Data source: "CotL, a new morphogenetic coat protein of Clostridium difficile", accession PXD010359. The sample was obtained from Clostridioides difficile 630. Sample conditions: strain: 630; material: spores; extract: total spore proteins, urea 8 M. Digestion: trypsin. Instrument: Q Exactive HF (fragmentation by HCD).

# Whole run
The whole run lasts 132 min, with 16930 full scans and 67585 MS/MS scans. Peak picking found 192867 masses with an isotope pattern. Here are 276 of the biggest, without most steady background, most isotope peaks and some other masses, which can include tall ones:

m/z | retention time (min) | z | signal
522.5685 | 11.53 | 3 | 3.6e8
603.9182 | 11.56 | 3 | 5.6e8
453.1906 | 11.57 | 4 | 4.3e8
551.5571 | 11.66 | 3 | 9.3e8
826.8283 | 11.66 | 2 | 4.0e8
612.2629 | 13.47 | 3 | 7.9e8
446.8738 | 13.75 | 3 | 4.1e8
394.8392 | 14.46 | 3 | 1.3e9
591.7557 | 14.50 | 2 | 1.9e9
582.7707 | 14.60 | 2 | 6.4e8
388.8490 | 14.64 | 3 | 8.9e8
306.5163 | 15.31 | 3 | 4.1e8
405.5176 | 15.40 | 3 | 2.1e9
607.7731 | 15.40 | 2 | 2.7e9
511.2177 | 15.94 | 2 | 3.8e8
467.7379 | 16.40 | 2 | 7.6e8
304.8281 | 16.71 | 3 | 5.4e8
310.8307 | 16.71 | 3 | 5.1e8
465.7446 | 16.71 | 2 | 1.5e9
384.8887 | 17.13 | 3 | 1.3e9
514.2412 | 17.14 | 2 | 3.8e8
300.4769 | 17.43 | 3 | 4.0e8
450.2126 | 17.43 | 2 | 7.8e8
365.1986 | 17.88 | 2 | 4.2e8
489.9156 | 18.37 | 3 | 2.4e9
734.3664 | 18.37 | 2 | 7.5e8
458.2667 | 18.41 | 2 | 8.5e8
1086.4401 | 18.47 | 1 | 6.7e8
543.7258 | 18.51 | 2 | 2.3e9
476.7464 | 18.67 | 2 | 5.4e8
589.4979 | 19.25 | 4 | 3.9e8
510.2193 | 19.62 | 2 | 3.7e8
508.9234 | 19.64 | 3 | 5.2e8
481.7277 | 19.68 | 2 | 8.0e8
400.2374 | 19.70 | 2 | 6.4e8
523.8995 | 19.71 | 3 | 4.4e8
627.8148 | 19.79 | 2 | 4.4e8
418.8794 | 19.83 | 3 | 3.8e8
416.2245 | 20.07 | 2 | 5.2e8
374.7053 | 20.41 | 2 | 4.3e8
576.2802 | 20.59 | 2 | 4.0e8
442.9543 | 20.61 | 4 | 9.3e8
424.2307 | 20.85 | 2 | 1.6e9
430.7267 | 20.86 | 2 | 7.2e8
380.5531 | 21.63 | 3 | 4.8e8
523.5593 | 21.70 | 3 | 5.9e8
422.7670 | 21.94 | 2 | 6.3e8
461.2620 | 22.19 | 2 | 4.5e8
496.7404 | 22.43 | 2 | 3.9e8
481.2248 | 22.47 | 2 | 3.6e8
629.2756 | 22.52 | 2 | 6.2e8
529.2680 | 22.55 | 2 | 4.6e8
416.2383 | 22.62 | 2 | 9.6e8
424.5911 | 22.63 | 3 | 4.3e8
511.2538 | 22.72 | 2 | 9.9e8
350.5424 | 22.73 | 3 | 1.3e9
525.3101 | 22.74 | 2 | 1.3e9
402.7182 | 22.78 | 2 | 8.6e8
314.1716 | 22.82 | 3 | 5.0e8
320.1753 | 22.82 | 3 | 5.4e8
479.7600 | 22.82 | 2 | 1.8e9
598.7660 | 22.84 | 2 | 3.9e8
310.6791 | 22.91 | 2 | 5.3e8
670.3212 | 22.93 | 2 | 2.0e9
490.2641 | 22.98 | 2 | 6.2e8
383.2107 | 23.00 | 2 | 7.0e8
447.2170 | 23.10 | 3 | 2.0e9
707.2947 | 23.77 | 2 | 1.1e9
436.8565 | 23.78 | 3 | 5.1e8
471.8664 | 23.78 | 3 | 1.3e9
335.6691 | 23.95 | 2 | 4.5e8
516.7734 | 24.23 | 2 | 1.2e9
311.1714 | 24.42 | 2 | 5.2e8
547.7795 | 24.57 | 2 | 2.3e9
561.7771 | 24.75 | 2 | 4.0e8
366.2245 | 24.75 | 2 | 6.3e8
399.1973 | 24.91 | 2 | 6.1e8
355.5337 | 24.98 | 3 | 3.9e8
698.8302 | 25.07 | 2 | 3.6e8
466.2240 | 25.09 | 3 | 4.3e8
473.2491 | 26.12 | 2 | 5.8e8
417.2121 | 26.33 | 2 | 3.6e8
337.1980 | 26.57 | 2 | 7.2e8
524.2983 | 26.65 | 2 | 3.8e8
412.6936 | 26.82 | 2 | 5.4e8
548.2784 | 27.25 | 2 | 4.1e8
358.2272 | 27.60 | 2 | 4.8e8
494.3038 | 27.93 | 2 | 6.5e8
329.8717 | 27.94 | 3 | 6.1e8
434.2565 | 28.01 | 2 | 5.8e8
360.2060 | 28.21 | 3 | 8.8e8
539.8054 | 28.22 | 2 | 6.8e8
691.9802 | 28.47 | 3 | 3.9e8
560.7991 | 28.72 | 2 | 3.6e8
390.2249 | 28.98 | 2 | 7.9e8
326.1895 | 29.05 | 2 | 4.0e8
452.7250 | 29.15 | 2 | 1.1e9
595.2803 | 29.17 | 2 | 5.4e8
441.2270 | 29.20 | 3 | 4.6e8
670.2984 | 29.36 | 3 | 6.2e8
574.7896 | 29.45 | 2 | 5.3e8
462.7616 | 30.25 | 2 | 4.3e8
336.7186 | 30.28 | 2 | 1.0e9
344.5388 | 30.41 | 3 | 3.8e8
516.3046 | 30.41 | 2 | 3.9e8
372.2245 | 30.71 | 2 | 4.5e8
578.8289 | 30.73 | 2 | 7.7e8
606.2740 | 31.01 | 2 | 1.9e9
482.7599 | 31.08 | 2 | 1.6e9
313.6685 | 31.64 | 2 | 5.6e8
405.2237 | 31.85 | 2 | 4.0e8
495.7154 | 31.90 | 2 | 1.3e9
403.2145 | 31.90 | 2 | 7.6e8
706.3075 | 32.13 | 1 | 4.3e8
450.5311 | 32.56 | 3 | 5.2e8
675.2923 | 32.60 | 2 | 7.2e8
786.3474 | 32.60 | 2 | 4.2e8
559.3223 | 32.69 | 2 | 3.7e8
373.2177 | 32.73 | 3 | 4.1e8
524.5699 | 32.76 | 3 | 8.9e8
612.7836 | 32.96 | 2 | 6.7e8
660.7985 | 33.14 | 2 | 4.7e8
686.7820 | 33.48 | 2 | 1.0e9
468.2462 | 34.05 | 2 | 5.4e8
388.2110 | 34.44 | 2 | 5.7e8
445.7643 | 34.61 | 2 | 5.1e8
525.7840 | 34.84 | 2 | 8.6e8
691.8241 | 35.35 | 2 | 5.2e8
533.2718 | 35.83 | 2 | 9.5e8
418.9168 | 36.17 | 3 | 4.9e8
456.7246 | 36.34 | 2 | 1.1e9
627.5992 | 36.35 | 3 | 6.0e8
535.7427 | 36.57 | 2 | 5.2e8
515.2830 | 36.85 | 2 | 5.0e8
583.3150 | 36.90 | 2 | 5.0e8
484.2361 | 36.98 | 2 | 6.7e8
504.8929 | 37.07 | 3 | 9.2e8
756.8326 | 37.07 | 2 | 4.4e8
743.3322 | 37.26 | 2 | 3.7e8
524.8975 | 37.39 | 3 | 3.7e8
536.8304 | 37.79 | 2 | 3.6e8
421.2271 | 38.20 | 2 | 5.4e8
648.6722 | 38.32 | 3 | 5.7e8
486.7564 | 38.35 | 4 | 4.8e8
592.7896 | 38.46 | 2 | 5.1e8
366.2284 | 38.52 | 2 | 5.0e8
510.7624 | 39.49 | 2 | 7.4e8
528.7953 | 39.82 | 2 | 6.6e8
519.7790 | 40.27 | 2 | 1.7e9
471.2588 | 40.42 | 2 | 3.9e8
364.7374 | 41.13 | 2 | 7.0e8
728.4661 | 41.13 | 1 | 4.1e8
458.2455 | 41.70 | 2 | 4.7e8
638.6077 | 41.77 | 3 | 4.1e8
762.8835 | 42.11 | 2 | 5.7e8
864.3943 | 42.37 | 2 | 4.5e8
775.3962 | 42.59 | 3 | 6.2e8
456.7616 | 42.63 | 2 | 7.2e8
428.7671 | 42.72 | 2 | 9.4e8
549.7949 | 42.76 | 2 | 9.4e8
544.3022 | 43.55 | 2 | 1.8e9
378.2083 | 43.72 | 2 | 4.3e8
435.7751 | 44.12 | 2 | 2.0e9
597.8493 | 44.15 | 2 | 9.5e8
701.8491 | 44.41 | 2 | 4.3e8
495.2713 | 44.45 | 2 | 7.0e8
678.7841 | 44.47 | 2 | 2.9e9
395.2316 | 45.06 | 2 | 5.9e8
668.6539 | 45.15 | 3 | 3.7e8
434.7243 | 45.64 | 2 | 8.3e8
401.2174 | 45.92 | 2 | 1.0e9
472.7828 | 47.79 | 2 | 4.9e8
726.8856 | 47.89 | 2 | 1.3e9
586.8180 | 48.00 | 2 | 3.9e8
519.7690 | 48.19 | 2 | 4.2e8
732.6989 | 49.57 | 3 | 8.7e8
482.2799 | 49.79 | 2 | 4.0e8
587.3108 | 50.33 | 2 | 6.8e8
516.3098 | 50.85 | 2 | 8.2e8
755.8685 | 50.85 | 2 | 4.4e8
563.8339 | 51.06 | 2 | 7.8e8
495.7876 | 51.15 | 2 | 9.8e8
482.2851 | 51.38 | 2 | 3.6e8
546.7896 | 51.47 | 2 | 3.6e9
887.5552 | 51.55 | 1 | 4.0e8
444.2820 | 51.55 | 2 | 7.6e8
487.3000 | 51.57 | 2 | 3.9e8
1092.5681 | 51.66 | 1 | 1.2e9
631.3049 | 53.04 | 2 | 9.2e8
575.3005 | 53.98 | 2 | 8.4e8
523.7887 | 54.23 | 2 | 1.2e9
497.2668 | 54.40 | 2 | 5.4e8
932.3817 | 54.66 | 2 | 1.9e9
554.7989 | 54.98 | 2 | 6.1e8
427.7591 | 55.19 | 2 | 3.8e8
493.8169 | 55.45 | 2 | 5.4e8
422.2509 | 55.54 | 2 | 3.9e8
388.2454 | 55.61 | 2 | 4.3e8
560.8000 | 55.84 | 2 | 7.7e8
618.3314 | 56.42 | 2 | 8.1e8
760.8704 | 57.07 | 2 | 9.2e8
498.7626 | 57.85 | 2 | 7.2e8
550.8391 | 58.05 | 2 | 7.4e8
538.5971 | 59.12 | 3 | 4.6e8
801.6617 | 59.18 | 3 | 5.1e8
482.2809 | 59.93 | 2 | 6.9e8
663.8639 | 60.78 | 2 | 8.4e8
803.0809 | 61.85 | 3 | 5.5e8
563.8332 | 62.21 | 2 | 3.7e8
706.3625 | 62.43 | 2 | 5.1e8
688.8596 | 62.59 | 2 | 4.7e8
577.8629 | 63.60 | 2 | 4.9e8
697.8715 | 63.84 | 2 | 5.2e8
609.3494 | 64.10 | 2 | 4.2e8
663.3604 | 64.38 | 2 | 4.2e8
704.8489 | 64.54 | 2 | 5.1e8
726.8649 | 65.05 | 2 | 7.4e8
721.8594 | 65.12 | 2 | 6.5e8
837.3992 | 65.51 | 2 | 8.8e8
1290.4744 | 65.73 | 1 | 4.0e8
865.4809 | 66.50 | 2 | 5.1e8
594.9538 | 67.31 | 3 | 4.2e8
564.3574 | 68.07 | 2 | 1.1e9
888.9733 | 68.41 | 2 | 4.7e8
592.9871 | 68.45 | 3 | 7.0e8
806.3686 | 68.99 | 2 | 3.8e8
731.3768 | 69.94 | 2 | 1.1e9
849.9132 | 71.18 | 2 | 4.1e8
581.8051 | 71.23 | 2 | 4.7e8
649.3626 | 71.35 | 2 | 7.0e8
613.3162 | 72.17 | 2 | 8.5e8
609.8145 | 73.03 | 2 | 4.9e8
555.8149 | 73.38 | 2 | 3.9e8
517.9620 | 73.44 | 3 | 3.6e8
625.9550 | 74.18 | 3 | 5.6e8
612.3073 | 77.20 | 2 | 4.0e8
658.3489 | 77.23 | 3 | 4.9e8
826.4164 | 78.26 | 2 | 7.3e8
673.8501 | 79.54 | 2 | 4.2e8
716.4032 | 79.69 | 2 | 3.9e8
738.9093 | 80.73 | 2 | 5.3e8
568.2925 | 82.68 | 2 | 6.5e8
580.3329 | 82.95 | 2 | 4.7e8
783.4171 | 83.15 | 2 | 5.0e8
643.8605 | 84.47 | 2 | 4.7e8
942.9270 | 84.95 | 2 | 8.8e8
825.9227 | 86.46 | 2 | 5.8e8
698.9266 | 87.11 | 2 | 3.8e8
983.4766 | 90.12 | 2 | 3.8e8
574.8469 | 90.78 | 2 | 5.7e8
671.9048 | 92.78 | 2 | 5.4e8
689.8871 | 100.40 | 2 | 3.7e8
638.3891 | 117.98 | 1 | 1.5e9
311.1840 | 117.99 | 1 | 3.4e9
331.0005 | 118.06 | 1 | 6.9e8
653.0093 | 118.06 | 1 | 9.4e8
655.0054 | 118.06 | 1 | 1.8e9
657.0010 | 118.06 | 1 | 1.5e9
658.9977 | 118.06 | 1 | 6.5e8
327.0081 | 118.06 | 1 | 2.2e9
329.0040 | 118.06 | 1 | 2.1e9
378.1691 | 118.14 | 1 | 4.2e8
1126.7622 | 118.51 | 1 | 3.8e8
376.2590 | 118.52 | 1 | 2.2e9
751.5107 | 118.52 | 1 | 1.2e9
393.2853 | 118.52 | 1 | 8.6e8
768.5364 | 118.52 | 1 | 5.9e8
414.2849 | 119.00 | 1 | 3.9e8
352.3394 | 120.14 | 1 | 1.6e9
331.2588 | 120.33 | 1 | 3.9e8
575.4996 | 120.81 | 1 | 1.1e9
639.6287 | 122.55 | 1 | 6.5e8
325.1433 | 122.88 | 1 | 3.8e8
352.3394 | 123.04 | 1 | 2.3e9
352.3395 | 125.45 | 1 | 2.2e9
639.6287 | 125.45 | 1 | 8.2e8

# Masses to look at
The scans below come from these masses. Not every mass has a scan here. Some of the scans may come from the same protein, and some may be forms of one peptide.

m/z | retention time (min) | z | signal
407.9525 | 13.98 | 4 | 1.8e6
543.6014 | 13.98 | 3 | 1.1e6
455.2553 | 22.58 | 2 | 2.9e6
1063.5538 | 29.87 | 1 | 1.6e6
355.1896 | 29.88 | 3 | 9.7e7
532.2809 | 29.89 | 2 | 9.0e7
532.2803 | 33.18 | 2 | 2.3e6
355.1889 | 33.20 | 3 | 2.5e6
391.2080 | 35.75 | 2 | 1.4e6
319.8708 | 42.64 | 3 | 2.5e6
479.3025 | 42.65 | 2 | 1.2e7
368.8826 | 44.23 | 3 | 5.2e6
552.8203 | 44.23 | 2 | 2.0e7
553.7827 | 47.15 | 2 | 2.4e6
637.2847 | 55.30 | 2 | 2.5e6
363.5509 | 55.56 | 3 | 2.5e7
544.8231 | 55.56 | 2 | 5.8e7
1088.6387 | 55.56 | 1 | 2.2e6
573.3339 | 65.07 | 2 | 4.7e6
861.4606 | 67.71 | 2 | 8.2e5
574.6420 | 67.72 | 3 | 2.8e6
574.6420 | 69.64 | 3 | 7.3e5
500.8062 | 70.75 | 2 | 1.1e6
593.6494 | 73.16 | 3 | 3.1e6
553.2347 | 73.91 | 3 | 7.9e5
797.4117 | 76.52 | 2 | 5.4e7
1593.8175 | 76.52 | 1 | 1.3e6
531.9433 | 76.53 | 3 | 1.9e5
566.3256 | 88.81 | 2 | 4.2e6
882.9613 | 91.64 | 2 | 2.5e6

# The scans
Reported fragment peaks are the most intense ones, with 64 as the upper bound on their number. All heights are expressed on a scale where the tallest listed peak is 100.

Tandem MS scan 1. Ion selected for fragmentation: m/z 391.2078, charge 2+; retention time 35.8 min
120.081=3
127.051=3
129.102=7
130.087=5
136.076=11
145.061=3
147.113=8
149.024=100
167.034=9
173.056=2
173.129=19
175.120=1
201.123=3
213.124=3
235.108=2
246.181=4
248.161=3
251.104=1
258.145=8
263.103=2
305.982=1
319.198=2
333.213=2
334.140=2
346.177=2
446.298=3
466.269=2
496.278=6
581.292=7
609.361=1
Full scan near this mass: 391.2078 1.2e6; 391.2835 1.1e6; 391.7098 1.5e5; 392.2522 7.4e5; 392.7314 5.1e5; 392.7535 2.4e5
Matched peaks: y(1) +K (147.113), y(2) +V (246.181), y(4) +SL (446.298), y(5) +Y (609.361), b(2) +DG (173.056), y(1)-H2O (129.102), y(1)-NH3 (130.087), a(2) (145.061), Imm-Y (136.076)
Top candidate: DGYSLVK [moderate]; alternatively SLDFATK [very weak]

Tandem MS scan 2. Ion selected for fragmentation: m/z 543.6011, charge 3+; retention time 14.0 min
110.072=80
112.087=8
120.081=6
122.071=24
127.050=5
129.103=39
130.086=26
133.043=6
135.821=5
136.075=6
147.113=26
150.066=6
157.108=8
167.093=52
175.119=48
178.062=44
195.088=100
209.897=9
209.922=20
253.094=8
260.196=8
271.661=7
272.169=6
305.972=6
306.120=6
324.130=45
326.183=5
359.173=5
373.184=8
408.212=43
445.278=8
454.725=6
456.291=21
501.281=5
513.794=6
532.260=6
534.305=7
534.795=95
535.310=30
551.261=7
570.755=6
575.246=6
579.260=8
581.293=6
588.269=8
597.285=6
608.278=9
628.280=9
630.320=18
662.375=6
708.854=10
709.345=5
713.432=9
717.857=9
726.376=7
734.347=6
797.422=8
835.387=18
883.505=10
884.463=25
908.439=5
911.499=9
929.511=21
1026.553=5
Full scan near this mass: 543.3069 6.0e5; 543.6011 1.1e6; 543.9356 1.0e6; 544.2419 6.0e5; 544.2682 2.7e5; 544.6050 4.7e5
Matched peaks: y(1) +K (147.113), y(2) +L (260.196), y(4) +AN (445.278), y(7) +NTH (797.422), y(8) +S (884.463), y(13)^2+ (717.857), b(2) +GH (195.088), b(3) +E (324.130), b(6) +IGN (608.278), b(12)^2+ (628.280), y(1)-H2O (129.103), y(1)-NH3 (130.086), y(13)-H2O^2+ (708.854), y(13)-NH3^2+ (709.345), b(3)-H2O (306.120), a(2) (167.093), Imm-H (110.072)
Top candidate: GHEIGNHSNTHANLK [very strong]

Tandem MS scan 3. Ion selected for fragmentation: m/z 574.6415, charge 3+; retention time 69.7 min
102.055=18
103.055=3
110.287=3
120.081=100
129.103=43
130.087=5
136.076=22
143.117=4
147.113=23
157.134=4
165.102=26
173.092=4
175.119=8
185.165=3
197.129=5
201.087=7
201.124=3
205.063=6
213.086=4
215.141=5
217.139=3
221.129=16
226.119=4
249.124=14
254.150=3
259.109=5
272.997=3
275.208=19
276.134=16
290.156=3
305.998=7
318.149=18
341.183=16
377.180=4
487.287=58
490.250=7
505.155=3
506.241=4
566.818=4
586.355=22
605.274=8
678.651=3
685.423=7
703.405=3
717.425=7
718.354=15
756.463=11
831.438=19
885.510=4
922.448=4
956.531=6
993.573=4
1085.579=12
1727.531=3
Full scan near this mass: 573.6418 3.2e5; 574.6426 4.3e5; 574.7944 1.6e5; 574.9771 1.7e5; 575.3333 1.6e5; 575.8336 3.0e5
Matched peaks: y(1) +K (147.113), y(2) +K (275.208), y(4) +PD (487.287), y(5) +V (586.355), y(6) +V (685.423), y(7) +A (756.463), y(8) +E (885.510), y(10) +EA (1085.579), b(2) +FQ (276.134), b(3) +T (377.180), y(1)-H2O (129.103), y(1)-NH3 (130.087), b(2)-NH3 (259.109), b(4)-H2O (506.241), int EA-CO (173.092), int VP (197.129), int EA (201.087), int PD (213.086), int TF-CO (221.129), int TF (249.124), int PDK (341.183), Imm-E (102.055), Imm-F (120.081)
Top candidate: FQTFIEAEAVVPDKK [very strong]
Another precursor seems to contribute: M[Oxidation]GLLLDMSPR/2 at m/z 574.79, with y(1) (175.119), b(2) (205.063), b(3) (318.149), y(5) (605.274), y(6) (718.354), y(7) (831.438)

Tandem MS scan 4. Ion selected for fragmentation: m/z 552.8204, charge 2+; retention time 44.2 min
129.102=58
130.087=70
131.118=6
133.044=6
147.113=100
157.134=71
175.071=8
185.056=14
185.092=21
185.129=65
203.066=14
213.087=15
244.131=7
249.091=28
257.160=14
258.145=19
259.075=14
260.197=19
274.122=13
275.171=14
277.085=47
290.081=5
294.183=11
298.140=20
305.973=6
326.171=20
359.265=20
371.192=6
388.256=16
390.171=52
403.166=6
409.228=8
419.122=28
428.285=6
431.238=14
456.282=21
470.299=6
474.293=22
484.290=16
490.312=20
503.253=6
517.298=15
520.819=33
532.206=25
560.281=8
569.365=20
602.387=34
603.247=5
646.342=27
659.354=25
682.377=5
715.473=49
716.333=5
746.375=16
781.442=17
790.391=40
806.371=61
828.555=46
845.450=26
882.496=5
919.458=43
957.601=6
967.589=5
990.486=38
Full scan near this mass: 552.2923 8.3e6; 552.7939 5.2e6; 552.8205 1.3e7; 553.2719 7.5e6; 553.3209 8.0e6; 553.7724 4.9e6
Matched peaks: y(1) +K (147.113), y(2) +I (260.197), y(3) +V (359.265), y(4) +D (474.293), y(5) +K (602.387), y(6) +I (715.473), y(7) +L (828.555), y(8) +E (957.601), b(2) +M[Oxidation]E (277.085), b(3) +L (390.171), b(4) +I (503.253), b(6) +KD (746.375), b(7) +V (845.450), y(1)-H2O (129.102), y(1)-NH3 (130.087), y(4)-H2O (456.282), y(8)-H2O^2+ (470.299), b(2)-CH4SO (213.087), b(2)-H2O (259.075), b(3)-CH4SO (326.171), b(6)-CH4SO (682.377), b(7)-CH4SO (781.442), a(2) (249.091), prec-CH4SO^2+ (520.819)
Top candidate: M[Oxidation]ELIKDVIK [very strong]
Another precursor seems to contribute: IALC[Carbamidomethyl]EEIQK/2 at m/z 552.29, with b(2) (185.129), y(2) (275.171), y(3) (388.256), y(4) (517.298), y(5) (646.342), b(6) (716.333), y(6) (806.371), y(7) (919.458), y(8) (990.486)

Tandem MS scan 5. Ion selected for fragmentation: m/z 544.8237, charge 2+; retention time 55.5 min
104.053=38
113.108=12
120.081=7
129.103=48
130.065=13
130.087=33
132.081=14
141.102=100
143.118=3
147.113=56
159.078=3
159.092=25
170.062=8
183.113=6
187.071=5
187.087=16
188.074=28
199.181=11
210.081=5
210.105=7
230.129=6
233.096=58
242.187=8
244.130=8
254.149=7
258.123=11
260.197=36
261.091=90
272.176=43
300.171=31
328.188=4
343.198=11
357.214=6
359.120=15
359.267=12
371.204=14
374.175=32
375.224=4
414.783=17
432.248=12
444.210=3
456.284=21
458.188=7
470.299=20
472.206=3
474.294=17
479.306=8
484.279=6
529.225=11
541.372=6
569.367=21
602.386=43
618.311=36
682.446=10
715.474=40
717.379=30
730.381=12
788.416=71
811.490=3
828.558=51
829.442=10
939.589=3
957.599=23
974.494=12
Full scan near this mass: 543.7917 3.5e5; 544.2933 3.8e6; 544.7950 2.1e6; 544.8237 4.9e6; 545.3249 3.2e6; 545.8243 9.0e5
Relative to scan 4, the neutral mass is about 15.99 Da lighter. The peaks in common include that scan's y(1), y(2), y(3), y(4), y(5), y(6), y(7) and y(8). Moved by the same mass: that scan's b(2) to 261.091, b(3) to 374.175, b(6) to 730.381, b(7) to 829.442.
Matched peaks: y(1) +K (147.113), y(2) +I (260.197), y(3) +V (359.267), y(4) +D (474.294), y(5) +K (602.386), y(6) +I (715.474), y(7) +L (828.558), y(7)^2+ (414.783), y(8) +E (957.599), y(8)^2+ (479.306), b(2) +ME (261.091), b(3) +L (374.175), b(6) +IKD (730.381), b(7) +V (829.442), y(1)-H2O (129.103), y(1)-NH3 (130.087), y(2)-H2O (242.187), y(4)-H2O (456.284), y(8)-H2O (939.589), y(8)-H2O^2+ (470.299), a(2) (233.096), int KD (244.130), int DVI (328.188), int KDV (343.198), int IKD (357.214), Imm-M (104.053)
Top candidate: MELIKDVIK [very strong]

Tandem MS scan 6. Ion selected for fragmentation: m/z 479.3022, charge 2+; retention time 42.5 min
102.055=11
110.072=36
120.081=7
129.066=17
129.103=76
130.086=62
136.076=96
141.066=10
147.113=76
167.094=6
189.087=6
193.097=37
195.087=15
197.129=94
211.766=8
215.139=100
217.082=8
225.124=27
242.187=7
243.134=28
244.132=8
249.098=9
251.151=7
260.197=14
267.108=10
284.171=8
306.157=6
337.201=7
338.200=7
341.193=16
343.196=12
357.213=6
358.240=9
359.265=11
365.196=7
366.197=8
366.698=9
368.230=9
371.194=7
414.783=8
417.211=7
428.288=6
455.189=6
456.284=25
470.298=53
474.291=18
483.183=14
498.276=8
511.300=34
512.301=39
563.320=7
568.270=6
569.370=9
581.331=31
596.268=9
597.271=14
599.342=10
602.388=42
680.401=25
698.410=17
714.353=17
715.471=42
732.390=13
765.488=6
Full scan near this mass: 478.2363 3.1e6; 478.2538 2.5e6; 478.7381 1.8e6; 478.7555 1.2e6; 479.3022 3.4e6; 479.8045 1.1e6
Relative to scan 5, this peptide measures about 131.04 Da lighter. Recurring here: scan 5's y(1), y(2), y(3), y(4), y(5), y(6) and y(7)^2+. Shifted by that mass: scan 5's b(3) to 243.134 (b(2) here), b(6) to 599.342 (b(5) here), b(7) to 698.410 (b(6) here).
Matched peaks: y(1) +K (147.113), y(2) +I (260.197), y(3) +V (359.265), y(4) +D (474.291), y(5) +K (602.388), y(6) +I (715.471), y(6)^2+ (358.240), y(7)^2+ +L (414.783), b(2) +EL (243.134), b(5) +IKD (599.342), b(6) +V (698.410), y(1)-H2O (129.103), y(1)-NH3 (130.086), y(2)-H2O (242.187), y(4)-H2O (456.284), b(2)-H2O (225.124), b(5)-H2O (581.331), b(6)-H2O (680.401), b(6)-NH3^2+ (341.193), a(1) (102.055), a(2) (215.139), prec-H2O^2+ (470.298), int KDV (343.196), int IKD (357.213)
Top candidate: ELIKDVIK [very strong]

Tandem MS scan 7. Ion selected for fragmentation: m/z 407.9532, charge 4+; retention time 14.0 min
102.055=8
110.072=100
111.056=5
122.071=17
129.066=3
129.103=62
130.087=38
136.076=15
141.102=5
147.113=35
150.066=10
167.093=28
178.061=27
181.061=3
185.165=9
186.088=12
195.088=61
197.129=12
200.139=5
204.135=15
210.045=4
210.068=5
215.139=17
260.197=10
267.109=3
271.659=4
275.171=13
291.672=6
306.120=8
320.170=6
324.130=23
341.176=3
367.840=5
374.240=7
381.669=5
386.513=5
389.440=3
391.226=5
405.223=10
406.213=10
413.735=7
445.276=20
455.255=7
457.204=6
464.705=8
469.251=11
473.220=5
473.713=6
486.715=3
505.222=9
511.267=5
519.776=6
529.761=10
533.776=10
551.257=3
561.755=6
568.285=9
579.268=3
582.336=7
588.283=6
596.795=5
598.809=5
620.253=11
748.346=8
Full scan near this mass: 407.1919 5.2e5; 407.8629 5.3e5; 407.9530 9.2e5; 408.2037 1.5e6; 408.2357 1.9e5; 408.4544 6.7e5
The same neutral mass as scan 2, in a different charge state and at about the same time. Shared peaks include scan 2's b(2), b(3), y(1), y(2) and y(4).
Matched peaks: y(1) +K (147.113), y(2) +L (260.197), y(3) +N (374.240), y(4) +A (445.276), y(5) +H (582.336), y(5)^2+ (291.672), y(9)^2+ (511.267), y(9)^3+ (341.176), y(10)^2+ +N (568.285), y(11)^2+ +G (596.795), b(2) +GH (195.088), b(3) +E (324.130), b(9)^2+ (473.713), b(13)^3+ (457.204), y(1)-H2O (129.103), y(1)-NH3 (130.087), y(11)-NH3^2+ (588.283), b(3)-H2O (306.120), b(9)-H2O^2+ (464.705), a(2) (167.093), int AN (186.088), int HE (267.109), Imm-E (102.055), Imm-H (110.072)
Top candidate: GHEIGNHSNTHANLK [very strong]

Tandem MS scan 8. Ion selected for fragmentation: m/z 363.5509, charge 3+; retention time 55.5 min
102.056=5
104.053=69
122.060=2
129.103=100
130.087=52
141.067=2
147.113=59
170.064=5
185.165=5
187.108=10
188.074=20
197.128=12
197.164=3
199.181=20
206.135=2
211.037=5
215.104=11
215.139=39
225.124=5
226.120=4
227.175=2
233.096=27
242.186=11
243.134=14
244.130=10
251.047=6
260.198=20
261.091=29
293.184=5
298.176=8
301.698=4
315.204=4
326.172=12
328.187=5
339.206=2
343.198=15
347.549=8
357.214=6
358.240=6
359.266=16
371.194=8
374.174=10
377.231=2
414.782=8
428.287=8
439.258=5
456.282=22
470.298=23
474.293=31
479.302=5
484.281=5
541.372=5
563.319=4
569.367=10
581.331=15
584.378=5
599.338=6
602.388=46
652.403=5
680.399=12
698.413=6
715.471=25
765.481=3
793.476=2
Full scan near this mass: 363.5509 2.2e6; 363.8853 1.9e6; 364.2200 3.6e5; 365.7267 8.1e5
The same neutral mass as scan 5, at another charge and at about the same time. Recurring here: scan 5's y(1), y(2), y(3), y(4), y(5), y(6), y(7)^2+ and y(8)^2+.
Matched peaks: y(1) +K (147.113), y(2) +I (260.198), y(3) +V (359.266), y(4) +D (474.293), y(5) +K (602.388), y(5)^2+ (301.698), y(6) +I (715.471), y(6)^2+ (358.240), y(7)^2+ +L (414.782), y(8)^2+ +E (479.302), b(2) +ME (261.091), b(3) +L (374.174), y(1)-H2O (129.103), y(1)-NH3 (130.087), y(2)-H2O (242.186), y(4)-H2O (456.282), y(5)-H2O (584.378), y(5)-NH3^2+ (293.184), y(8)-H2O^2+ (470.298), a(2) (233.096), int DV-CO (187.108), int LI-CO (199.181), int DV (215.104), int EL-CO (215.139), int EL-H2O (225.124), int LI (227.175), int EL (243.134), int KD (244.130), int DVI (328.187), int KDV (343.198), int IKD (357.214), Imm-E (102.056), Imm-M (104.053)
Top candidate: MELIKDVIK [very strong]

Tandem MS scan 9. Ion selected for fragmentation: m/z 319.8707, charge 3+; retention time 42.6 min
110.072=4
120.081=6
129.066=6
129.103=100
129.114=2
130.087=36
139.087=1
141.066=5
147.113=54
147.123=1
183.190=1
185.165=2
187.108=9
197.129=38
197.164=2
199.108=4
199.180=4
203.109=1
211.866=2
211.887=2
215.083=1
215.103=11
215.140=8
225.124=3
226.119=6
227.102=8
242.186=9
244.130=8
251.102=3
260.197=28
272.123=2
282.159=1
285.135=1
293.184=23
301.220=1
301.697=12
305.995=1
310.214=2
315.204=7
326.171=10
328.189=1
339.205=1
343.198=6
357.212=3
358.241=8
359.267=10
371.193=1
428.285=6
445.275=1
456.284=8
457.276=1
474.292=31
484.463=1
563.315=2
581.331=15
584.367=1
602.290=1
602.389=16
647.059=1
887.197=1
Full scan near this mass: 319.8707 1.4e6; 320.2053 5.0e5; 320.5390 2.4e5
Same neutral mass as scan 6, in a different charge state and at about the same time. Shared peaks include scan 6's y(1), y(2), y(3), y(4), y(5) and y(6)^2+.
Matched peaks: y(1) +K (147.113), y(2) +I (260.197), y(3) +V (359.267), y(4) +D (474.292), y(5) +K (602.389), y(5)^2+ (301.697), y(6)^2+ +I (358.241), y(1)-H2O (129.103), y(1)-NH3 (130.087), y(2)-H2O (242.186), y(4)-H2O (456.284), y(5)-NH3^2+ (293.184), b(2)-H2O (225.124), b(5)-H2O (581.331), a(2) (215.140), int DV-CO (187.108), int DV (215.103), int KD (244.130), int DVI (328.189), int KDV (343.198), int IKD (357.212)
Top candidate: ELIKDVIK [very strong]

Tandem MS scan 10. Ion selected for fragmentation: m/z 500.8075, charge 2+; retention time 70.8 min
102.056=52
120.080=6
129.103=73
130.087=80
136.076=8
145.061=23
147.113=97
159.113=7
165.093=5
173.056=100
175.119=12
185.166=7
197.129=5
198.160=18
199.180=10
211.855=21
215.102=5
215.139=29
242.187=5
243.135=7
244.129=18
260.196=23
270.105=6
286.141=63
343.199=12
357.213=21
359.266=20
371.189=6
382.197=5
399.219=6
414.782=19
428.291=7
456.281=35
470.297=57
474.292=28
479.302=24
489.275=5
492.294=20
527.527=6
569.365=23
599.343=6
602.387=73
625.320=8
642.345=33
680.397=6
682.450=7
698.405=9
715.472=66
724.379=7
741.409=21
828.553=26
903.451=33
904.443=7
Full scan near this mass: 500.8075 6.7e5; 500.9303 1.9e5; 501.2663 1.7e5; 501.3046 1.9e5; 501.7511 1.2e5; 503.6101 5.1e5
Compared with scan 9, the neutral mass is about 43.01 Da heavier. Shared peaks include that scan's y(1), y(2), y(3), y(4) and y(5).
Matched peaks: y(1) +K (147.113), y(2) +I (260.196), y(3) +V (359.266), y(4) +D (474.292), y(5) +K (602.387), y(6) +I (715.472), y(7) +L (828.553), y(7)^2+ (414.782), b(1) +[Carbamyl]-E (173.056), b(2) +L (286.141), b(3) +I (399.219), b(5) +KD (642.345), b(6) +V (741.409), y(1)-H2O (129.103), y(1)-NH3 (130.087), y(2)-H2O (242.187), y(4)-H2O (456.281), b(5)-NH3 (625.320), b(6)-NH3 (724.379), a(1) (145.061), prec-NH3^2+ (492.294), int DV (215.102), int KD (244.129), int KDV (343.199), int IKD (357.213), int LIKD (470.297), Imm-E (102.056)
Top candidate: [Carbamyl]-ELIKDVIK [strong]

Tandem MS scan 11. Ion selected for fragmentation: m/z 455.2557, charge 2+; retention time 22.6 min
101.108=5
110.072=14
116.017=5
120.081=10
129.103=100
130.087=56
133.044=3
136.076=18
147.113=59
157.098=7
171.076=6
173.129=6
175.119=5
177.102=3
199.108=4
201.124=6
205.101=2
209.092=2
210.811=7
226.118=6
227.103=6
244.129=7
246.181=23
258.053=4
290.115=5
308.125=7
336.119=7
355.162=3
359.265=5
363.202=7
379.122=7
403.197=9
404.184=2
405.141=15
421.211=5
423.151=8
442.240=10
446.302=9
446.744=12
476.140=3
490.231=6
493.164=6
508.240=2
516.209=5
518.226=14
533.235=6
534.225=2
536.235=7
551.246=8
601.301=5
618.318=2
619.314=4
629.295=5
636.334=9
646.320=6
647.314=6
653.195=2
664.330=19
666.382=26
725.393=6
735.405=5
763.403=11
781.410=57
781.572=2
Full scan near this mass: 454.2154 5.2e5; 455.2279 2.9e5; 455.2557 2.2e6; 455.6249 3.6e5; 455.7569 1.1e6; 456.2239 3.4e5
Matched peaks: y(1) +K (147.113), y(2) +V (246.181), y(3) +L (359.265), y(4) +S (446.302), y(6) +GY (666.382), y(7) +D (781.410), b(2) +KD (244.129), b(5) +GYS (551.246), b(6) +L (664.330), b(7) +V (763.403), y(1)-H2O (129.103), y(1)-NH3 (130.087), b(2)-H2O (226.118), b(2)-NH3 (227.103), b(5)-H2O (533.235), b(5)-NH3 (534.225), b(6)-H2O (646.320), a(1) (101.108), a(6) (636.334), a(7) (735.405), prec-NH3^2+ (446.744), int SL-CO (173.129), int SL (201.124), int GYS-H2O (290.115), int GYS (308.125), int DGY (336.119), int GYSL (421.211), int DGYS (423.151), Imm-Y (136.076)
Top candidate: KDGYSLVK [very strong]

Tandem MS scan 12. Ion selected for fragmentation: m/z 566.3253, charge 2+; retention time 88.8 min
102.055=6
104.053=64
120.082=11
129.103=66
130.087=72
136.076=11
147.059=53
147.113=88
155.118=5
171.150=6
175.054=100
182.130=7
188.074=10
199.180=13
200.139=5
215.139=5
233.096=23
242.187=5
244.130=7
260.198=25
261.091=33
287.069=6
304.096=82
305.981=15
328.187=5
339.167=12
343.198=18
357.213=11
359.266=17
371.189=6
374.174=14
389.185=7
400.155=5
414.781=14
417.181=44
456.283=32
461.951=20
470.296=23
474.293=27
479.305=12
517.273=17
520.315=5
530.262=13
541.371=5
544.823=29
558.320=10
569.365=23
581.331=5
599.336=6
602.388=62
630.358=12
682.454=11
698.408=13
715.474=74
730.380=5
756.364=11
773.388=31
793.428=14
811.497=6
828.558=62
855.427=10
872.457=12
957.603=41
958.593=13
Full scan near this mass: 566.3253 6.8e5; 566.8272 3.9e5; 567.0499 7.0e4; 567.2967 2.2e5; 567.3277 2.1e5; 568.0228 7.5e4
Relative to scan 5, the neutral mass is about 43.00 Da heavier. The peaks in common include scan 5's y(3), y(4), y(5), y(6), y(7), y(7)^2+, y(8) and y(8)^2+. Moved by the same mass: that scan's b(2) to 304.096, b(3) to 417.181, b(6) to 773.388, b(7) to 872.457.
Matched peaks: y(1) +K (147.113), y(2) +I (260.198), y(3) +V (359.266), y(4) +D (474.293), y(5) +K (602.388), y(6) +I (715.474), y(7) +L (828.558), y(7)^2+ (414.781), y(8) +E (957.603), y(8)^2+ (479.305), b(1) +[Carbamyl]-M (175.054), b(2) +E (304.096), b(3) +L (417.181), b(4) +I (530.262), b(6) +KD (773.388), b(7) +V (872.457), y(1)-H2O (129.103), y(1)-NH3 (130.087), y(2)-H2O (242.187), y(4)-H2O (456.283), y(8)-H2O^2+ (470.296), b(6)-NH3 (756.364), b(7)-NH3 (855.427), a(1) (147.059), a(3) (389.185), int KD (244.130), int DVI (328.187), int KDV (343.198), int IKD (357.213), Imm-E (102.055), Imm-M (104.053)
Top candidate: [Carbamyl]-MELIKDVIK [strong]

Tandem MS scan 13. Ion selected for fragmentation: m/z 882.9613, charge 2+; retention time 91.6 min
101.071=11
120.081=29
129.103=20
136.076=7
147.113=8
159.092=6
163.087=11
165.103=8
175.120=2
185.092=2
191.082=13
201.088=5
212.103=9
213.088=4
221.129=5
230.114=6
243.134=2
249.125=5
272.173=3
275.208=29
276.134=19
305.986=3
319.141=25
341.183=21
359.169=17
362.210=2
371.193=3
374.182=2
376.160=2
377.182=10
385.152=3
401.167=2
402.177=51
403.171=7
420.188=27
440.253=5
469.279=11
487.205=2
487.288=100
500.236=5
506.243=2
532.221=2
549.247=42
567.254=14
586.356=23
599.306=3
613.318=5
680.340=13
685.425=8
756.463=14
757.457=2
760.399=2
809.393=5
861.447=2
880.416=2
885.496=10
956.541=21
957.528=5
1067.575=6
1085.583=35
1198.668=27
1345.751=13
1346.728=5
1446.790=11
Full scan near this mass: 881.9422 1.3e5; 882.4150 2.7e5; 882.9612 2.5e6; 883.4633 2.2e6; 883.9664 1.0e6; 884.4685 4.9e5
Compared with scan 3, the neutral mass is about 43.01 Da heavier. The peaks in common include scan 3's y(1), y(2), y(4), y(5), y(6), y(7) and y(10). Moved by the same mass: scan 3's b(2) to 319.141, b(3) to 420.188.
Matched peaks: y(1) +K (147.113), y(2) +K (275.208), y(4) +PD (487.288), y(5) +V (586.356), y(6) +V (685.425), y(7) +A (756.463), y(9) +AE (956.541), y(10) +E (1085.583), y(11) +I (1198.668), y(13) +TF (1446.790), b(1) +[Carbamyl]-F (191.082), b(2) +Q (319.141), b(3) +T (420.188), b(4) +F (567.254), b(5) +I (680.340), b(7) +EA (880.416), y(1)-H2O (129.103), y(4)-H2O (469.279), y(10)-H2O (1067.575), b(3)-H2O (402.177), b(4)-H2O (549.247), a(1) (163.087), int PD-CO (185.092), int EA (201.088), int QT-H2O (212.103), int PD (213.088), int TF-CO (221.129), int QT (230.114), int IE (243.134), int TF (249.125), int PDK (341.183), int QTF-H2O (359.169), int TFI (362.210), int AEAV (371.193), int QTF (377.182), int EAEA (401.167), int VPDK (440.253), Imm-Q (101.071), Imm-F (120.081)
Top candidate: [Carbamyl]-FQTFIEAEAVVPDKK [strong]

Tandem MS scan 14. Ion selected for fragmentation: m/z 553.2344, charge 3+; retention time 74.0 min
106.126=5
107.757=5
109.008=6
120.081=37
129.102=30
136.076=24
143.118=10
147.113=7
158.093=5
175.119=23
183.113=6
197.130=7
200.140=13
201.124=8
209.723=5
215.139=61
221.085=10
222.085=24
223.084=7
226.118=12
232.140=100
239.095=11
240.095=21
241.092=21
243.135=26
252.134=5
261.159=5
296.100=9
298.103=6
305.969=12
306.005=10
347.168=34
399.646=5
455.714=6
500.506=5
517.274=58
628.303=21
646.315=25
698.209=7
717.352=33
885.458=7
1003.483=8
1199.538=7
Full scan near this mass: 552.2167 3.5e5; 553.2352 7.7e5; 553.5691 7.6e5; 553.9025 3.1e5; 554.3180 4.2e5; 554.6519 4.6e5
Matched peaks: nothing assigned
Top candidate: no reliable match

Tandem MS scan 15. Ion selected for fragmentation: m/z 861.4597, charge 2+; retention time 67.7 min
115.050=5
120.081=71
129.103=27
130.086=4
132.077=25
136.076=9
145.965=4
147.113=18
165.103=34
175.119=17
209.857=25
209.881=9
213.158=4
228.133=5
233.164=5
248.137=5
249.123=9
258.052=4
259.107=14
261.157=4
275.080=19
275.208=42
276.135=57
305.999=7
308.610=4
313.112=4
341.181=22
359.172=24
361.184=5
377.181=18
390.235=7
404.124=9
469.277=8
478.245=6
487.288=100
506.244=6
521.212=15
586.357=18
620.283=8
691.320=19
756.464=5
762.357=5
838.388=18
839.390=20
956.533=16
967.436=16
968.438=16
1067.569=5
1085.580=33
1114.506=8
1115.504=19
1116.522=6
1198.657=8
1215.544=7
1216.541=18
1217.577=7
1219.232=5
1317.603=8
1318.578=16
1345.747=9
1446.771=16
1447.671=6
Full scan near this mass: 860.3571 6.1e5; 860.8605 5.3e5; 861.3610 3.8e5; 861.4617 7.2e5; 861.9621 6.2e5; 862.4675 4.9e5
Same neutral mass as scan 3, in a different charge state, but 2 min earlier. The peaks in common include scan 3's b(2), b(3), y(1), y(2), y(4), y(5), y(7) and y(10).
Matched peaks: y(1) +K (147.113), y(2) +K (275.208), y(3) +D (390.235), y(4) +P (487.288), y(5) +V (586.357), y(7) +AV (756.464), y(9) +AE (956.533), y(10) +E (1085.580), y(11) +I (1198.657), y(12) +F (1345.747), y(13) +T (1446.771), b(2) +FQ (276.135), b(3) +T (377.181), y(1)-H2O (129.103), y(1)-NH3 (130.086), y(4)-H2O (469.277), y(10)-H2O (1067.569), b(2)-NH3 (259.107), b(3)-H2O (359.172), b(4)-H2O (506.244), a(2) (248.137), int TF (249.123), int PDK (341.181), Imm-F (120.081)
Top candidate: FQTFIEAEAVVPDKK [very strong]

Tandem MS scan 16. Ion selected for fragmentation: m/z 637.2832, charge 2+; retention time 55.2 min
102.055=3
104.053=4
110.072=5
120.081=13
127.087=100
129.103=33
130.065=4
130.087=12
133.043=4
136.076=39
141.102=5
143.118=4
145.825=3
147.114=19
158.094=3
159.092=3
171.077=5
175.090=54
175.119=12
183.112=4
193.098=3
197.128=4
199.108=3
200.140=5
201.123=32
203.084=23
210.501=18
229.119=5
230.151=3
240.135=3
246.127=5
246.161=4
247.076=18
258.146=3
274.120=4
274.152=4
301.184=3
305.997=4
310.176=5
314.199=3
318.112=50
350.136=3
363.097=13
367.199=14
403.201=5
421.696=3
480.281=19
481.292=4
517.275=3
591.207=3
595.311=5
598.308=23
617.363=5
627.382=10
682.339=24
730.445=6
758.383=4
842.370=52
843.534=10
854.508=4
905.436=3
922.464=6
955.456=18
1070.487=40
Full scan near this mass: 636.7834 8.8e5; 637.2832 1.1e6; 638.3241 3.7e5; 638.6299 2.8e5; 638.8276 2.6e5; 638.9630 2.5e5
Matched peaks: y(1) +K (147.114), y(2) +Y (310.176), y(3) +G (367.199), y(4) +L (480.281), y(5) +D (595.311), y(6) +S (682.339), y(7) +C[Carbamidomethyl] (842.370), y(7)^2+ (421.696), y(8) +I (955.456), y(9) +D (1070.487), b(2) +AM (203.084), b(3) +D (318.112), y(1)-H2O (129.103), y(1)-NH3 (130.087), a(2) (175.090), int DI-CO (201.123), int DI (229.119), int IC[Carbamidomethyl]-CO (246.127), int MD (247.076), int IC[Carbamidomethyl] (274.120), int C[Carbamidomethyl]SD (363.097), Imm-M (104.053), Imm-C(cam) (133.043), Imm-Y (136.076)
Top candidate: AMDIC[Carbamidomethyl]SDLGYK via the M+1 peak [very strong]

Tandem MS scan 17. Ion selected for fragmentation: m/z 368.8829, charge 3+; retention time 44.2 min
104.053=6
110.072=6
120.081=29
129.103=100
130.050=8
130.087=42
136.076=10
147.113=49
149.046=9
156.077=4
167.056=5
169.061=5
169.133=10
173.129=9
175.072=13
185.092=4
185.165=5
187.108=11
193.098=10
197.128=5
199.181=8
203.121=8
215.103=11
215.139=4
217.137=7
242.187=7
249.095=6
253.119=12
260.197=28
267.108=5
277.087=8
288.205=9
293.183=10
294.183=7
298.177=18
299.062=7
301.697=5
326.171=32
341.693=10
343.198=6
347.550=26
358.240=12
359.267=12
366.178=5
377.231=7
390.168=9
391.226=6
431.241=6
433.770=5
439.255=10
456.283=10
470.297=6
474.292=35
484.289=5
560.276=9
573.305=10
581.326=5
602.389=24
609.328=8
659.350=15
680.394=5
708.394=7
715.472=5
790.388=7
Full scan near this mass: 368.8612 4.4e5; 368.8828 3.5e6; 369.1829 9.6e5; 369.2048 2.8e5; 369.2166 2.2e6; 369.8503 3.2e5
The same neutral mass as scan 4, at another charge and at about the same time. Recurring here: scan 4's b(2), b(3), y(1), y(2), y(3), y(4), y(5) and y(6).
Matched peaks: y(1) +K (147.113), y(2) +I (260.197), y(3) +V (359.267), y(4) +D (474.292), y(5) +K (602.389), y(5)^2+ (301.697), y(6) +I (715.472), y(6)^2+ (358.240), b(2) +M[Oxidation]E (277.087), b(3) +L (390.168), y(1)-H2O (129.103), y(1)-NH3 (130.087), y(2)-H2O (242.187), y(4)-H2O (456.283), y(5)-NH3^2+ (293.183), y(8)-H2O^2+ (470.297), b(3)-CH4SO (326.171), b(4)-CH4SO (439.255), prec-CH4SO^3+ (347.550), int KDV (343.198), Imm-M (104.053)
Top candidate: M[Oxidation]ELIKDVIK [very strong]

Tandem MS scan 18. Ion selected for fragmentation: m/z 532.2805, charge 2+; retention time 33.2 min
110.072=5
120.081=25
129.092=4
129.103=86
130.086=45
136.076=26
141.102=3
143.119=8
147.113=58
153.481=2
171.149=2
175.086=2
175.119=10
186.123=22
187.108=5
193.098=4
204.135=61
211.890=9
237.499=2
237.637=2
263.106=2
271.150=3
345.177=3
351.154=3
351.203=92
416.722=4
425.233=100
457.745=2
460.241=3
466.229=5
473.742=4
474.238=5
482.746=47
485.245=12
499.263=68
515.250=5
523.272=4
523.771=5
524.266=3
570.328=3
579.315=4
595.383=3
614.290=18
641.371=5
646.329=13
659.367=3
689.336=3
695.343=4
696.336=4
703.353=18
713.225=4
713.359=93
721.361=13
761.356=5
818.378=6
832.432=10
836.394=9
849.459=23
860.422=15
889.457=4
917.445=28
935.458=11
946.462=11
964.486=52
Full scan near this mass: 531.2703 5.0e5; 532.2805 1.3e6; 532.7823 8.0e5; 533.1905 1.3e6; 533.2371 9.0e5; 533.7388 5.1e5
Matched peaks: y(1) +K (147.113), y(2) +G (204.135), y(3) +F (351.203), y(4) +D (466.229), y(5) +I (579.315), y(7) +NR (849.459), y(7)^2+ (425.233), y(8) +D (964.486), y(8)^2+ (482.746), b(4) (485.245), b(6) +ID (713.359), b(7) +F (860.422), b(8) +G (917.445), y(1)-H2O (129.103), y(1)-NH3 (130.086), y(2)-H2O (186.123), y(7)-NH3 (832.432), y(7)-NH3^2+ (416.722), y(8)-H2O^2+ (473.742), y(8)-NH3^2+ (474.238), b(6)-H2O (695.343), b(6)-NH3 (696.336), a(2) (187.108), a(8) (889.457), prec-H2O^2+ (523.272), prec-NH3^2+ (523.771), int NR (271.150), int DNRI (499.263), Imm-F (120.081)
Top candidate: VDNRIDFGK [very strong]

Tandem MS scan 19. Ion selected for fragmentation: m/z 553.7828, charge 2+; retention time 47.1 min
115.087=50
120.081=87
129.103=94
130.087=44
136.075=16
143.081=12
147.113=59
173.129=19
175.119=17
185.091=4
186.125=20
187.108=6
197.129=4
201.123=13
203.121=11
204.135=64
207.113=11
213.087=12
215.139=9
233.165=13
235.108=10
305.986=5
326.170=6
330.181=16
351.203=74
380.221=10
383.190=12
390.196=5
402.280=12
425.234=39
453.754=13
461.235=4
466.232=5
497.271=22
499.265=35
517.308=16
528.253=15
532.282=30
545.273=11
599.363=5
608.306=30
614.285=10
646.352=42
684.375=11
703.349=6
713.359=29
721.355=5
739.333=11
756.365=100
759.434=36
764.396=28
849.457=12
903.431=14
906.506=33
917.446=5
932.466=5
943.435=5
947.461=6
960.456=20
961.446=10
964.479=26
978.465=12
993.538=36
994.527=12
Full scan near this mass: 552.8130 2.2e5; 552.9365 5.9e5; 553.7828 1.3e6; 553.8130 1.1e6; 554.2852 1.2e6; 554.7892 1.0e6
Relative to scan 18, this peptide measures about 43.00 Da heavier. The peaks in common include scan 18's y(1), y(2), y(3), y(4), y(7), y(7)^2+ and y(8). Moved by the same mass: scan 18's b(4) to 528.253, b(6) to 756.365, b(7) to 903.431, b(8) to 960.456.
Matched peaks: y(1) +K (147.113), y(2) +G (204.135), y(3) +F (351.203), y(4) +D (466.232), y(7) +NRI (849.457), y(7)^2+ (425.234), y(8) +D (964.479), b(1) +[Carbamyl]-V (143.081), b(4) +DNR (528.253), b(6) +ID (756.365), b(7) +F (903.431), b(8) +G (960.456), y(1)-H2O (129.103), y(1)-NH3 (130.087), y(2)-H2O (186.125), y(2)-NH3 (187.108), y(8)-NH3 (947.461), b(6)-NH3 (739.333), b(8)-NH3 (943.435), a(1) (115.087), a(8) (932.466), prec-NH3^2+ (545.273), int DNRI (499.265), Imm-F (120.081)
Top candidate: [Carbamyl]-VDNRIDFGK [strong]

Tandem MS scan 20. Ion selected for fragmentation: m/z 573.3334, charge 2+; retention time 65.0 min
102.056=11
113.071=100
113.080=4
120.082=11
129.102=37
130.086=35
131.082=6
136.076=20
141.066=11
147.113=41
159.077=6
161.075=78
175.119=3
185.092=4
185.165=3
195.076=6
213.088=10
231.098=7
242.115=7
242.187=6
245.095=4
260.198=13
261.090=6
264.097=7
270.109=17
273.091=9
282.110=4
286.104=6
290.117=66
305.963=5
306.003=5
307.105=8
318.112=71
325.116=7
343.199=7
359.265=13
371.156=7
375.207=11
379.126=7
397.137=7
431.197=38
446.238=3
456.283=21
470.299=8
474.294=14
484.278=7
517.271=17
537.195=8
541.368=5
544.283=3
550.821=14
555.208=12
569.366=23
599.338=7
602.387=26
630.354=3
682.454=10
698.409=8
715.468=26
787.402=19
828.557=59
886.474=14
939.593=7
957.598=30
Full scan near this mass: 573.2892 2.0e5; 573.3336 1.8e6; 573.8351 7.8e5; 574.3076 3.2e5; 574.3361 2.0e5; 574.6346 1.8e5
Against scan 5, this peptide measures about 57.02 Da heavier. The peaks in common include that scan's y(1), y(2), y(3), y(4), y(5), y(6), y(7) and y(8). Moved by the same mass: scan 5's b(2) to 318.112, b(3) to 431.197, b(6) to 787.402, b(7) to 886.474.
Matched peaks: y(1) +K (147.113), y(2) +I (260.198), y(3) +V (359.265), y(4) +D (474.294), y(5) +K (602.387), y(6) +I (715.468), y(7) +L (828.557), y(8) +E (957.598), b(2) +[Carbamidomethyl]-ME (318.112), b(3) +L (431.197), b(4) +I (544.283), b(6) +KD (787.402), b(7) +V (886.474), y(1)-H2O (129.102), y(1)-NH3 (130.086), y(2)-H2O (242.187), y(4)-H2O (456.283), y(8)-H2O (939.593), y(8)-H2O^2+ (470.299), a(1) (161.075), a(2) (290.117), int KDV (343.199), Imm-E (102.056)
Top candidate: [Carbamidomethyl]-MELIKDVIK [strong]

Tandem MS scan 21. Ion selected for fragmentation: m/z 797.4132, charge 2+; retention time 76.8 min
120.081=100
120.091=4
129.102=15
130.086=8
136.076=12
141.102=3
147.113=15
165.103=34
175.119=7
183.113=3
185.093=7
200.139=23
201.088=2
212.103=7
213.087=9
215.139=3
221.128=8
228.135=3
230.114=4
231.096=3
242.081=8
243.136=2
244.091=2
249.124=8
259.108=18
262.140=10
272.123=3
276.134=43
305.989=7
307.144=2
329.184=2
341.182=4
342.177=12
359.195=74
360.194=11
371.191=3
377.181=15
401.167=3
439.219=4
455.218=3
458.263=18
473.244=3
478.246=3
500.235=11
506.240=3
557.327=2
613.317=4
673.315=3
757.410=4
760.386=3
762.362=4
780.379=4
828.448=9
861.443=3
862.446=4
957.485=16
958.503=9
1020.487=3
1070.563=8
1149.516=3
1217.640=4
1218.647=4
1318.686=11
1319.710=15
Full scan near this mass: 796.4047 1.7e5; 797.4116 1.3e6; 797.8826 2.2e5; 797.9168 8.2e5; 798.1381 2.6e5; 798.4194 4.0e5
Compared with scan 3, this peptide measures about 128.09 Da lighter. Recurring here: that scan's b(2), b(3) and y(1). Moved by the same mass: that scan's y(4) to 359.195 (y(3) here), y(5) to 458.263 (y(4) here), y(6) to 557.327 (y(5) here), y(8) to 757.410 (y(7) here), y(10) to 957.485 (y(9) here).
Matched peaks: y(1) +K (147.113), y(2) +D (262.140), y(3) +P (359.195), y(4) +V (458.263), y(5) +V (557.327), y(7) +EA (757.410), y(8) +A (828.448), y(9) +E (957.485), y(10) +I (1070.563), y(11) +F (1217.640), y(12) +T (1318.686), b(2) +FQ (276.134), b(3) +T (377.181), y(1)-H2O (129.102), y(1)-NH3 (130.086), y(3)-H2O (341.182), b(2)-NH3 (259.108), b(4)-H2O (506.240), int PD-CO (185.093), int EA (201.088), int QT-H2O (212.103), int PD (213.087), int IE-CO (215.139), int TF-CO (221.128), int QT (230.114), int IE (243.136), int TF (249.124), int AEA (272.123), int AEAV (371.191), int EAEA (401.167), Imm-F (120.081), y(11) isotope (1218.647)
Top candidate: FQTFIEAEAVVPDK [very strong]

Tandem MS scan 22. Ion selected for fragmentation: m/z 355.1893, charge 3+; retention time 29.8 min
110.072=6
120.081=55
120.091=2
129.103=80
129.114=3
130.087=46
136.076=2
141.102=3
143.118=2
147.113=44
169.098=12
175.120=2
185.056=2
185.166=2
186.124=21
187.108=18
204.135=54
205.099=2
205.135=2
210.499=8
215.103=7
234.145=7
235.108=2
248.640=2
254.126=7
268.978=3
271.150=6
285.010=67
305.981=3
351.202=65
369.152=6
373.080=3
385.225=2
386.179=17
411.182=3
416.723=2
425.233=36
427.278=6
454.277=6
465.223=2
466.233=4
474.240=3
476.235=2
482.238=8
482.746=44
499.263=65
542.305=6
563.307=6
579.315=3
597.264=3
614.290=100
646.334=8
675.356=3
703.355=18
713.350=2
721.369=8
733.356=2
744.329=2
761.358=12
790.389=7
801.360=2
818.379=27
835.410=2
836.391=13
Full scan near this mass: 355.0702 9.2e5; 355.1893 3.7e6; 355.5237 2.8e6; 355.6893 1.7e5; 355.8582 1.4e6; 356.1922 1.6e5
Same neutral mass as scan 18, at another charge, but 3 min earlier. The peaks in common include that scan's y(1), y(2), y(3), y(4), y(5), y(7)^2+ and y(8)^2+.
Matched peaks: y(1) +K (147.113), y(2) +G (204.135), y(3) +F (351.202), y(4) +D (466.233), y(5) +I (579.315), y(7)^2+ +NR (425.233), y(8)^2+ +D (482.746), b(2) +VD (215.103), y(1)-H2O (129.103), y(1)-NH3 (130.087), y(2)-H2O (186.124), y(7)-NH3^2+ (416.723), a(2) (187.108), int DNR (386.179), int DNRI (499.263), Imm-F (120.081), Imm-R (129.114)
Top candidate: VDNRIDFGK [very strong]

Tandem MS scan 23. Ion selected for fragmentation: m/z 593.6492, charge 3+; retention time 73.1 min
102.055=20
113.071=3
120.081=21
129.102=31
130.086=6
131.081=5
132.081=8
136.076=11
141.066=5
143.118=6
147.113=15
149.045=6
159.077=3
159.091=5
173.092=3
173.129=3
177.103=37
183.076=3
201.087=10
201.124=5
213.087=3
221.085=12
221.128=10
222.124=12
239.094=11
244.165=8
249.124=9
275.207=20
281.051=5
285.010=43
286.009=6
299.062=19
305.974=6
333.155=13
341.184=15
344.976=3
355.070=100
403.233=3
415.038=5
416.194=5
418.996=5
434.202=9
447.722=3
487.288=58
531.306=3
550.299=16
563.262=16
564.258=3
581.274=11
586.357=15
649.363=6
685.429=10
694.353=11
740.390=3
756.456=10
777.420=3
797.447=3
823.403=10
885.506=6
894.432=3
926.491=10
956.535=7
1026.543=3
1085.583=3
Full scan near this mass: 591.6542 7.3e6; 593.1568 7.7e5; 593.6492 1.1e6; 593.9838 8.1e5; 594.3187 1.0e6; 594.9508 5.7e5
Relative to scan 15, this peptide measures about 57.02 Da heavier. Recurring here: that scan's y(1), y(2), y(4), y(5), y(7), y(9) and y(10). Moved by the same mass: scan 15's b(2) to 333.155, b(3) to 434.202.
Matched peaks: y(1) +K (147.113), y(2) +K (275.207), y(4) +PD (487.288), y(5) +V (586.357), y(6) +V (685.429), y(7) +A (756.456), y(8) +E (885.506), y(9) +A (956.535), y(10) +E (1085.583), b(2) +[Carbamidomethyl]-FQ (333.155), b(3) +T (434.202), b(4) +F (581.274), b(5) +I (694.353), b(6) +E (823.403), b(7) +A (894.432), y(1)-H2O (129.102), y(1)-NH3 (130.086), b(3)-H2O (416.194), b(4)-H2O (563.262), a(1) (177.103), int PDK (341.184), Imm-E (102.055), Imm-F (120.081)
Top candidate: [Carbamidomethyl]-FQTFIEAEAVVPDKK [moderate]

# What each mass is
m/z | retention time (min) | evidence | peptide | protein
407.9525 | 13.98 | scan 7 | GHEIGNHSNTHANLK | Polysaccharide deacetylase (Q17ZZ1)
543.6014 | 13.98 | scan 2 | GHEIGNHSNTHANLK | Polysaccharide deacetylase (Q17ZZ1)
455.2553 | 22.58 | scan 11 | KDGYSLVK | Polysaccharide deacetylase (Q17ZZ1)
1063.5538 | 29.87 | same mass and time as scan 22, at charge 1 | VDNRIDFGK | sipL
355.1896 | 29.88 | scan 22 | VDNRIDFGK | sipL
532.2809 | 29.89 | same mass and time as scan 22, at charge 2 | VDNRIDFGK | sipL
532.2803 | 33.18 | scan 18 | VDNRIDFGK | sipL
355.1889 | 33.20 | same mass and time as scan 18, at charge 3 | VDNRIDFGK | sipL
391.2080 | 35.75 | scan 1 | DGYSLVK (uncertain) | Polysaccharide deacetylase (Q17ZZ1), if the peptide is right
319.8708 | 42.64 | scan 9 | ELIKDVIK | sipL
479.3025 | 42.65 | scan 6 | ELIKDVIK | sipL
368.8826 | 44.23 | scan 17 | M[Oxidation]ELIKDVIK | sipL
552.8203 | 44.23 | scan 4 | M[Oxidation]ELIKDVIK | sipL
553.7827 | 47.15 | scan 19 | [Carbamyl]-VDNRIDFGK | sipL
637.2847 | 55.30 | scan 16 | AMDIC[Carbamidomethyl]SDLGYK via the M+1 peak | Polysaccharide deacetylase (Q17ZZ1)
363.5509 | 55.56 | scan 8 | MELIKDVIK | sipL
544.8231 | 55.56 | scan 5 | MELIKDVIK | sipL
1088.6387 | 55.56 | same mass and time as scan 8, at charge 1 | MELIKDVIK | sipL
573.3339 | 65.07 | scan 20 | [Carbamidomethyl]-MELIKDVIK | sipL
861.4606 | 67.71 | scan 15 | FQTFIEAEAVVPDKK | sipL
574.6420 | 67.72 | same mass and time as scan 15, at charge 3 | FQTFIEAEAVVPDKK | sipL
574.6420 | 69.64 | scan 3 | FQTFIEAEAVVPDKK | sipL
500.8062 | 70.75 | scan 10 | [Carbamyl]-ELIKDVIK | sipL
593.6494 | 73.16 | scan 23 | [Carbamidomethyl]-FQTFIEAEAVVPDKK (uncertain) | sipL, if the peptide is right
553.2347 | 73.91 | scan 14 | unassigned | -
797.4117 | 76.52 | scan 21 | FQTFIEAEAVVPDK | sipL
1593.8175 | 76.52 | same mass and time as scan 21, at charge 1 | FQTFIEAEAVVPDK | sipL
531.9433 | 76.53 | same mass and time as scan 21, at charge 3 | FQTFIEAEAVVPDK | sipL
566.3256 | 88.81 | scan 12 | [Carbamyl]-MELIKDVIK | sipL
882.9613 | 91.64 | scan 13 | [Carbamyl]-FQTFIEAEAVVPDKK | sipL

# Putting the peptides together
- Scans 2, 7, 11 and 16: 3 peptides of Polysaccharide deacetylase (CD630_32480, Q17ZZ1). These scans cover residues 106-120, 160-170 and 225-232 of its 254 residues. Scan 1 may belong here too.
- Scans 3, 4, 5, 6, 8, 9, 10, 12, 13, 15, 17, 18, 19, 20, 21 and 22: 5 peptides of Spore coat protein (sipL, Q181G7). These scans cover residues 1-33 of its 516 residues. Scan 23 may belong here too.